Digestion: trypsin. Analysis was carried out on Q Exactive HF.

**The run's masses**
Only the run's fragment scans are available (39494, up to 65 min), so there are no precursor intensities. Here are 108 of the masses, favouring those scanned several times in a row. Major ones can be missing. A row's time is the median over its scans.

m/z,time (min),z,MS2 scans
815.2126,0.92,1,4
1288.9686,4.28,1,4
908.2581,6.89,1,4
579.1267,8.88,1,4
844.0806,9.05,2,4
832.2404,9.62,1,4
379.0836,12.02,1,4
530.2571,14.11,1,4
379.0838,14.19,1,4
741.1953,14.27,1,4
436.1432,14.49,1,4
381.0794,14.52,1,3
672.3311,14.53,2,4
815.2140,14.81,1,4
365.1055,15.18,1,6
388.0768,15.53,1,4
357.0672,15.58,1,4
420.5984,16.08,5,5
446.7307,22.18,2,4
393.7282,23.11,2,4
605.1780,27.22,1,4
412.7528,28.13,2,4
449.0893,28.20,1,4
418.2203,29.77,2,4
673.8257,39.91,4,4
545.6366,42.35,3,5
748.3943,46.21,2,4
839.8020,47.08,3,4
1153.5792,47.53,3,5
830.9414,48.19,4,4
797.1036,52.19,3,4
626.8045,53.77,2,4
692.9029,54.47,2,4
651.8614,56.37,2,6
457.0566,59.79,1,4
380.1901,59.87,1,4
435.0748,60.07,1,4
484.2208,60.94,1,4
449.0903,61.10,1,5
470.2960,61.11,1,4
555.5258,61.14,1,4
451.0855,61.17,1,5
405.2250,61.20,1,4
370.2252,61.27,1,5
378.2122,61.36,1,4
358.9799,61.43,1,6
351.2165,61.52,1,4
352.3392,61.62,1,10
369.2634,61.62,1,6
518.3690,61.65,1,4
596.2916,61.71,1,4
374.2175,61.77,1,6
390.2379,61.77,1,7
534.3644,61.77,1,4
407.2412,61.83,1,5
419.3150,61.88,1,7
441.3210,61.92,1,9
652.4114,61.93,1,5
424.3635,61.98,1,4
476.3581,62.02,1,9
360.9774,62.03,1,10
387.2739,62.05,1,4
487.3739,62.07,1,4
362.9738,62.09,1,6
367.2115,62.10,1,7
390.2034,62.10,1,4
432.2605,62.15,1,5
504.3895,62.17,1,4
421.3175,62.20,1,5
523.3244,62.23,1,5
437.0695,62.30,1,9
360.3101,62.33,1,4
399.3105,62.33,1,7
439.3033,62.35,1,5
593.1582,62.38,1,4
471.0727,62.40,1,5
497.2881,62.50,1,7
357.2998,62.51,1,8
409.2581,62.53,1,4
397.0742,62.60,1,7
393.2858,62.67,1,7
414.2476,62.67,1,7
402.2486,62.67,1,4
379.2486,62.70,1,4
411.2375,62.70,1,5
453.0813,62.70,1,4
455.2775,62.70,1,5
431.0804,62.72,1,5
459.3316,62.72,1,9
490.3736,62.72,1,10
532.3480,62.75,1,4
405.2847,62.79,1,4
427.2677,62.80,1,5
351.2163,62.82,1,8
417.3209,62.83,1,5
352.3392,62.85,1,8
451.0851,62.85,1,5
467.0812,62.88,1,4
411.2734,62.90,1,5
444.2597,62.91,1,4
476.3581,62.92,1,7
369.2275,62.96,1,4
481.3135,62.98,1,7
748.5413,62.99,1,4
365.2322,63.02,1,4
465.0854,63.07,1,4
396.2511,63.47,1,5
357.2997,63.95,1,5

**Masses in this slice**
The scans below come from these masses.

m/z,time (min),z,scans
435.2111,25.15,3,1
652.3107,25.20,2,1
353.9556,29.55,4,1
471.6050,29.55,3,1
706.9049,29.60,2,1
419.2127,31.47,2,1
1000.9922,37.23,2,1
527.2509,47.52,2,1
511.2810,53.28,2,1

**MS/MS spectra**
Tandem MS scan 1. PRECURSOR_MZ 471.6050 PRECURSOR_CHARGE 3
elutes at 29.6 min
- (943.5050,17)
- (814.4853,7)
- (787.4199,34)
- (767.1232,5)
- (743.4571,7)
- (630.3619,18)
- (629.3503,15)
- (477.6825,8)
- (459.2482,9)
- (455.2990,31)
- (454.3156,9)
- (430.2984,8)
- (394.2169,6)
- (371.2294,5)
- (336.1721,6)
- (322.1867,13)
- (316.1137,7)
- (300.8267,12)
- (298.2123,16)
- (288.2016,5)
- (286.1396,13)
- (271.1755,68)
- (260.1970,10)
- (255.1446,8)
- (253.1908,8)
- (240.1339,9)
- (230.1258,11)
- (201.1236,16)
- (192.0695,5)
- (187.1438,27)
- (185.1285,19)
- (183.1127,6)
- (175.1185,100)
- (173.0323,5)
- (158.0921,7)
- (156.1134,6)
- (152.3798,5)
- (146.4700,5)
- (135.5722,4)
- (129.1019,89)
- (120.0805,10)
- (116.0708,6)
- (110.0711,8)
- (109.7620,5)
Best hit: LKEVGVGTGLHFR, probability 98%
Fragment matches:
175.1185: y1+
322.1867: y2+
459.2482: y3+
230.1258: y3++
629.3503: y5+
787.4199: y7+
394.2169: y7++
943.5050: y9+
371.2294: b3+
158.0921: y1-NH3+
286.1396: int(EVG)
110.0711: immonium H
120.0805: immonium F

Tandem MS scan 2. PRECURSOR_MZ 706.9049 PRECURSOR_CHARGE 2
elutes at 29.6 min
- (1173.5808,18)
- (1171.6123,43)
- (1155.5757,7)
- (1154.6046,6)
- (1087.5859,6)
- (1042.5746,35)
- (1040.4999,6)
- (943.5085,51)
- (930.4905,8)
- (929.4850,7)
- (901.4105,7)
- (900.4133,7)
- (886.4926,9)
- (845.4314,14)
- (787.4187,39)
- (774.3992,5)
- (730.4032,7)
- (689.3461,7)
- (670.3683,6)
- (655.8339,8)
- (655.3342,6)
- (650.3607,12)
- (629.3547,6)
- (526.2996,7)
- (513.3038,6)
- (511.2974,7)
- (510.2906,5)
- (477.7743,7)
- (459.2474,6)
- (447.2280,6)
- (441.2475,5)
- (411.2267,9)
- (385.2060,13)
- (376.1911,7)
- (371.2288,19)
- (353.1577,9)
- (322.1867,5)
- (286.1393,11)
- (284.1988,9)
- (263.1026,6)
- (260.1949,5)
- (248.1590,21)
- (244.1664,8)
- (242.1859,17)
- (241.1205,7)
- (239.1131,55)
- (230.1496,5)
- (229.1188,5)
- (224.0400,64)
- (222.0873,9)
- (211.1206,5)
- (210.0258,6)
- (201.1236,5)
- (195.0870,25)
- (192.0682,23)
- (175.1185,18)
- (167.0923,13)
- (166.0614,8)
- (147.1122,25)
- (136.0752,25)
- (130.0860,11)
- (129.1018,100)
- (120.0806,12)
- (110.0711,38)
The same neutral mass as scan 1, at another charge and at about the same time. Shared peaks include scan 1's b3+, y1+, y2+, y3+, y5+, y7+ and y9+.
Best hit: LKEVGVGTGLHFR, probability 99%
Fragment matches:
175.1185: y1+
322.1867: y2+
459.2474: y3+
629.3547: y5+
730.4032: y6+
787.4187: y7+
886.4926: y8+
943.5085: y9+
1042.5746: y10+
1171.6123: y11+
650.3607: y12++
242.1859: b2+
371.2288: b3+
385.2060: y7-H2O++
1154.6046: y11-NH3+
510.2906: b5-NH3+
286.1393: int(EVG)
110.0711: immonium H
120.0806: immonium F

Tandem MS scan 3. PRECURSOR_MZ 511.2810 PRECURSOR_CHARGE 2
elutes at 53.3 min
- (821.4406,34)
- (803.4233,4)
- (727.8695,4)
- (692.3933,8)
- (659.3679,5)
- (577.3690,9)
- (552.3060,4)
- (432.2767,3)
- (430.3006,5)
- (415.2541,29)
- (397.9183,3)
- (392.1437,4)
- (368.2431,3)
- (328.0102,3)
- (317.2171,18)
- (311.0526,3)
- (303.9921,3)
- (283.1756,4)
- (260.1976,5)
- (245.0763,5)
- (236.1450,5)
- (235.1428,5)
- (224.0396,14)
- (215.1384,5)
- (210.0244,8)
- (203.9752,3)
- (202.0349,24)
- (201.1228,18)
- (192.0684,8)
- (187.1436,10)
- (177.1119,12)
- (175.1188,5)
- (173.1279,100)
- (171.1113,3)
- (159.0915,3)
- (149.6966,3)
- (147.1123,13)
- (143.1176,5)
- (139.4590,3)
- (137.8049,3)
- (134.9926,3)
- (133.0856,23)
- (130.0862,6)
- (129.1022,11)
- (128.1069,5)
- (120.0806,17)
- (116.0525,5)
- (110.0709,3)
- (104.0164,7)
Best hit: SLEDFLGLK, probability 99%
Fragment matches:
147.1123: y1+
260.1976: y2+
317.2171: y3+
430.3006: y4+
577.3690: y5+
692.3933: y6+
821.4406: y7+
201.1228: b2+
129.1022: y1-H2O+
130.0862: y1-NH3+
803.4233: y7-H2O+
173.1279: a2+
143.1176: int(LG-CO)
171.1113: int(LG)
245.0763: int(ED)
392.1437: int(EDF)
120.0806: immonium F

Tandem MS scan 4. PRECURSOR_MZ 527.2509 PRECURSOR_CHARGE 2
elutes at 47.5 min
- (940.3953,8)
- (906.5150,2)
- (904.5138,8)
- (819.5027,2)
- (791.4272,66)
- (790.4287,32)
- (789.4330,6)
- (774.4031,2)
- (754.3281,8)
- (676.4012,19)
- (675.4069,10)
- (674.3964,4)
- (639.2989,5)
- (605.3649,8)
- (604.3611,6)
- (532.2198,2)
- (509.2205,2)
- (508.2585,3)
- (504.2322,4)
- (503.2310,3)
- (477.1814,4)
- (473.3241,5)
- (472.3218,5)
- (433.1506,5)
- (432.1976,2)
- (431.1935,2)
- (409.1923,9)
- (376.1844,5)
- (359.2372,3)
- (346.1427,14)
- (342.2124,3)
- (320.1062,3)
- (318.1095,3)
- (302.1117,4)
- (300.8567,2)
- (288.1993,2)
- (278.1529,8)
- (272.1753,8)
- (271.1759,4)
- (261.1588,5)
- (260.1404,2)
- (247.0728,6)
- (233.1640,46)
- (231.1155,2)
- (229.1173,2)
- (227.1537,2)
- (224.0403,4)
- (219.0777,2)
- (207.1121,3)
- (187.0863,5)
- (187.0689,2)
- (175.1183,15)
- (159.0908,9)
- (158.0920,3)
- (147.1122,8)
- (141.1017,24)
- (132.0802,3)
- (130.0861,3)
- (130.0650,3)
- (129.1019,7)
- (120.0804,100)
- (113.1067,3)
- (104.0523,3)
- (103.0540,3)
Best hit: IWDMVMMK, probability 90%
Fragment matches:
147.1122: y1+
278.1529: y2+
409.1923: y3+
508.2585: y4+
639.2989: y5+
754.3281: y6+
940.3953: y7+
129.1019: y1-H2O+
130.0861: y1-NH3+
260.1404: y2-H2O+
272.1753: a2+
104.0523: immonium M
159.0908: immonium W

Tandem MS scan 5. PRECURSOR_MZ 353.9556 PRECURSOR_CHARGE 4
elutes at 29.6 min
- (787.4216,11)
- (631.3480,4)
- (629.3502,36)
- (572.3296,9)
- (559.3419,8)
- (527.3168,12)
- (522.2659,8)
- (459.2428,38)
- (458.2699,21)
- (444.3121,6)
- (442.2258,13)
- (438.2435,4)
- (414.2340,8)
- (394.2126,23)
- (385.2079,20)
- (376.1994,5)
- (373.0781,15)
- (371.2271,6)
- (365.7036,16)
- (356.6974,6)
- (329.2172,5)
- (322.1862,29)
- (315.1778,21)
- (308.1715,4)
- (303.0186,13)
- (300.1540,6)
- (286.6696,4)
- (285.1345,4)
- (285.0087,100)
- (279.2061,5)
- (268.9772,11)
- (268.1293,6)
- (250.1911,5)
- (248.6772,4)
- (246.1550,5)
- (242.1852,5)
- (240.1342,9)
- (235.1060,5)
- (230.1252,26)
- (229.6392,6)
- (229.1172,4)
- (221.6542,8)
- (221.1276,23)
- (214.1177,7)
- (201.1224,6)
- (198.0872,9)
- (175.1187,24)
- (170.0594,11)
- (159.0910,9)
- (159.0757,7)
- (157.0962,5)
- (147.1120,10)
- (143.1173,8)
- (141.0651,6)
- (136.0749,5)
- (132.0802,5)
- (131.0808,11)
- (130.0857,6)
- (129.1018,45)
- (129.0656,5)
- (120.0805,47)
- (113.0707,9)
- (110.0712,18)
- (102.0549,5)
Same neutral mass as scan 1, at another charge and at about the same time. Shared peaks include that scan's b3+, y1+, y2+, y3+, y3++, y5+, y7+ and y7++.
Best hit: LKEVGVGTGLHFR, probability 99%
Fragment matches:
175.1187: y1+
322.1862: y2+
459.2428: y3+
230.1252: y3++
572.3296: y4+
286.6696: y4++
629.3502: y5+
315.1778: y5++
365.7036: y6++
787.4216: y7+
394.2126: y7++
242.1852: b2+
371.2271: b3+
527.3168: b5+
356.6974: y6-H2O++
385.2079: y7-H2O++
129.1018: int(VG-CO)
131.0808: int(GT-CO)
141.0651: int(GT-H2O)
157.0962: int(VG)
159.0757: int(GT)
201.1224: int(EV-CO)
214.1177: int(GVG)
229.1172: int(EV)
285.1345: int(HF)
308.1715: int(GLH)
414.2340: int(KEVG)
102.0549: immonium E
110.0712: immonium H
120.0805: immonium F

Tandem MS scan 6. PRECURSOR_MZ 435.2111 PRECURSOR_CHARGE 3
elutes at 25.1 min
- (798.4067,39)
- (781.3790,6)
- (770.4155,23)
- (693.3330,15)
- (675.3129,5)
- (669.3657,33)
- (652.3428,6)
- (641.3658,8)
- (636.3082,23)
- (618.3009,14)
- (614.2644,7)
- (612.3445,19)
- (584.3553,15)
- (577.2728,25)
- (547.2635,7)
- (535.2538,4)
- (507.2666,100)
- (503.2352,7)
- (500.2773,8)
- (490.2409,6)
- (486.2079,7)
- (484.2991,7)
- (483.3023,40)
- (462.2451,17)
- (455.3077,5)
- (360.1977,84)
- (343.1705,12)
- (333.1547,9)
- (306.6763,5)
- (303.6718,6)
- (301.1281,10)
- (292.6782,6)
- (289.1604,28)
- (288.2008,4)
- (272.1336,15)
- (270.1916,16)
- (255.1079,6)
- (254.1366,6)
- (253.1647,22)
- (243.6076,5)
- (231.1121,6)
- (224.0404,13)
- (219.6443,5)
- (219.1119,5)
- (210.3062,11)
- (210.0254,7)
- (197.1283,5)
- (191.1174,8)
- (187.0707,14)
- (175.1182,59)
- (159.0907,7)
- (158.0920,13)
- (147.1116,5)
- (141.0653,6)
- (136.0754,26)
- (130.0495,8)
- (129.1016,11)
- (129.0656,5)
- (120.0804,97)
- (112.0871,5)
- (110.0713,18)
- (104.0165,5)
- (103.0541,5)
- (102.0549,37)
Best hit: YHGQQIDTWR, probability 99%
Fragment matches:
175.1182: y1+
462.2451: y3+
577.2728: y4+
301.1281: b2+
486.2079: b4+
243.6076: b4++
614.2644: b5+
158.0920: y1-NH3+
110.0713: immonium H
112.0871: immonium R-NH3
136.0754: immonium Y
159.0907: immonium W

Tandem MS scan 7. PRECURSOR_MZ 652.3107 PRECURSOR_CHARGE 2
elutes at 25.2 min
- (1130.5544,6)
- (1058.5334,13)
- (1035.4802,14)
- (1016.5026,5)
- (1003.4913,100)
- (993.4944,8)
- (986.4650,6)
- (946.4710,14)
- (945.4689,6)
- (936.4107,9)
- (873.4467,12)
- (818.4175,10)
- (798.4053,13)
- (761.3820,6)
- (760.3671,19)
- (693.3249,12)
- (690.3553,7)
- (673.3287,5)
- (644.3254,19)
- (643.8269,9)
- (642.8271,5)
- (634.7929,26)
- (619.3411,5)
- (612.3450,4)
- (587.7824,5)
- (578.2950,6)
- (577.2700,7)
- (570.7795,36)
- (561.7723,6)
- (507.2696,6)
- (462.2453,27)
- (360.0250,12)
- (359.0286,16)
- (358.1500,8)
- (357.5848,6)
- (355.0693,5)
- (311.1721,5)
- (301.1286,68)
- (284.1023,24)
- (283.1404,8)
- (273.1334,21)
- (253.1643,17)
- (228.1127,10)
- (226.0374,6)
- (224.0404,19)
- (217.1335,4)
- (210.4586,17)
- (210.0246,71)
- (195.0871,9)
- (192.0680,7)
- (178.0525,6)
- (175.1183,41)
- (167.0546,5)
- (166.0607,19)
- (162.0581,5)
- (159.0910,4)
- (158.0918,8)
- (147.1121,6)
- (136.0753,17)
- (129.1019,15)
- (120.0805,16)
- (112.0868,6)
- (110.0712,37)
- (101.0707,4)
Same neutral mass as scan 6, at another charge and at about the same time. Shared peaks include that scan's b2+, y1+, y3+ and y4+.
Best hit: YHGQQIDTWR, probability 99%
Fragment matches:
175.1183: y1+
462.2453: y3+
577.2700: y4+
690.3553: y5+
818.4175: y6+
946.4710: y7+
1003.4913: y8+
570.7795: y9++
301.1286: b2+
358.1500: b3+
158.0918: y1-NH3+
673.3287: y5-NH3+
986.4650: y8-NH3+
561.7723: y9-H2O++
273.1334: a2+
195.0871: int(HG)
101.0707: immonium Q
110.0712: immonium H
112.0868: immonium R-NH3
136.0753: immonium Y
159.0910: immonium W

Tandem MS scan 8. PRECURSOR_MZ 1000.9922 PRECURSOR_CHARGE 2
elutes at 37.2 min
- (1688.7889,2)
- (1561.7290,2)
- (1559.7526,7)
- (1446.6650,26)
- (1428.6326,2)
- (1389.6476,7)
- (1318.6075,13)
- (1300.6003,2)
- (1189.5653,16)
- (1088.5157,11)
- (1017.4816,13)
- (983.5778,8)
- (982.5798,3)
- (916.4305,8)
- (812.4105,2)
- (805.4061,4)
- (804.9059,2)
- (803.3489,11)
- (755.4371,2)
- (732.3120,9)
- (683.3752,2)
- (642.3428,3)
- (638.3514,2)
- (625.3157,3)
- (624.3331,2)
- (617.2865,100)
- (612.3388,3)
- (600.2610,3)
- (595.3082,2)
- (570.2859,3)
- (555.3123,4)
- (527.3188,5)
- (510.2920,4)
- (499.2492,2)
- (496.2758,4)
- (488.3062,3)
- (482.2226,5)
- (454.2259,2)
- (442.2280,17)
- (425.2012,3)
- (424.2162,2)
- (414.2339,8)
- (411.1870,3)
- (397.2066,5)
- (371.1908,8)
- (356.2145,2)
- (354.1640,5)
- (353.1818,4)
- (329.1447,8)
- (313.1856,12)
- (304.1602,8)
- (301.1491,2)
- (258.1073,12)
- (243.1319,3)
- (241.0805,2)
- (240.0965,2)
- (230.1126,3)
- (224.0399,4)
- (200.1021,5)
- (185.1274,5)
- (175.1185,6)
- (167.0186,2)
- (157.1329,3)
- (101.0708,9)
Best hit: LAQELGAETATLADPSEER, probability 99%
Fragment matches:
175.1185: y1+
304.1602: y2+
617.2865: y5+
732.3120: y6+
803.3489: y7+
916.4305: y8+
1017.4816: y9+
1088.5157: y10+
1189.5653: y11+
1318.6075: y12+
1389.6476: y13+
1446.6650: y14+
1559.7526: y15+
1688.7889: y16+
185.1274: b2+
313.1856: b3+
442.2280: b4+
555.3123: b5+
612.3388: b6+
683.3752: b7+
812.4105: b8+
600.2610: y5-NH3+
1300.6003: y12-H2O+
424.2162: b4-H2O+
425.2012: b4-NH3+
595.3082: b6-NH3+
157.1329: a2+
414.2339: a4+
527.3188: a5+
200.1021: int(AQ)
230.1126: int(QE-CO)
240.0965: int(QE-H2O)
243.1319: int(EL)
258.1073: int(QE)
329.1447: int(AQE)
353.1818: int(QEL-H2O)
371.1908: int(QEL)
397.2066: int(LADP)
101.0708: immonium Q

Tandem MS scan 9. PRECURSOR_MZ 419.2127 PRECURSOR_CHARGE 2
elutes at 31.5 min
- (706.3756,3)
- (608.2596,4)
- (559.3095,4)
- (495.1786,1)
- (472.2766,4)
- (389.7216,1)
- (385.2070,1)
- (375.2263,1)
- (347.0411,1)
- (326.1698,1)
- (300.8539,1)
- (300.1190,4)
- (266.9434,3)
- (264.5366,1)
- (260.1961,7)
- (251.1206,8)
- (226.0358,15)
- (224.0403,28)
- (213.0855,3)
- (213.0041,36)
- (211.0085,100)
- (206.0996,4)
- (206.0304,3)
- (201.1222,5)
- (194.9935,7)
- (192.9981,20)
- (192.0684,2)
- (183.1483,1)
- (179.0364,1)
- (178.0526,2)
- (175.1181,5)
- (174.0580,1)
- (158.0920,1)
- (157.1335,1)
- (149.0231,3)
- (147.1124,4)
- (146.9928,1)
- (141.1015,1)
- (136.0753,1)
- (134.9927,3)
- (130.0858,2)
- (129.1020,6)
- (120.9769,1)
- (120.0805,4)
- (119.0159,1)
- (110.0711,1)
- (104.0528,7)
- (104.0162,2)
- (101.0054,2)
Best hit: MFSPDIK, probability 90%
Fragment matches:
147.1124: y1+
260.1961: y2+
375.2263: y3+
472.2766: y4+
559.3095: y5+
706.3756: y6+
129.1020: y1-H2O+
130.0858: y1-NH3+
251.1206: a2+
104.0528: immonium M
120.0805: immonium F

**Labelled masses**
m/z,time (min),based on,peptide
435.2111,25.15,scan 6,YHGQQIDTWR
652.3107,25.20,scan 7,YHGQQIDTWR
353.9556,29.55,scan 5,LKEVGVGTGLHFR
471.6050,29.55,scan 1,LKEVGVGTGLHFR
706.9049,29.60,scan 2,LKEVGVGTGLHFR
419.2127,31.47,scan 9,MFSPDIK
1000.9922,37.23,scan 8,LAQELGAETATLADPSEER
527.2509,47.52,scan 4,IWDMVMMK
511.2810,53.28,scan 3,SLEDFLGLK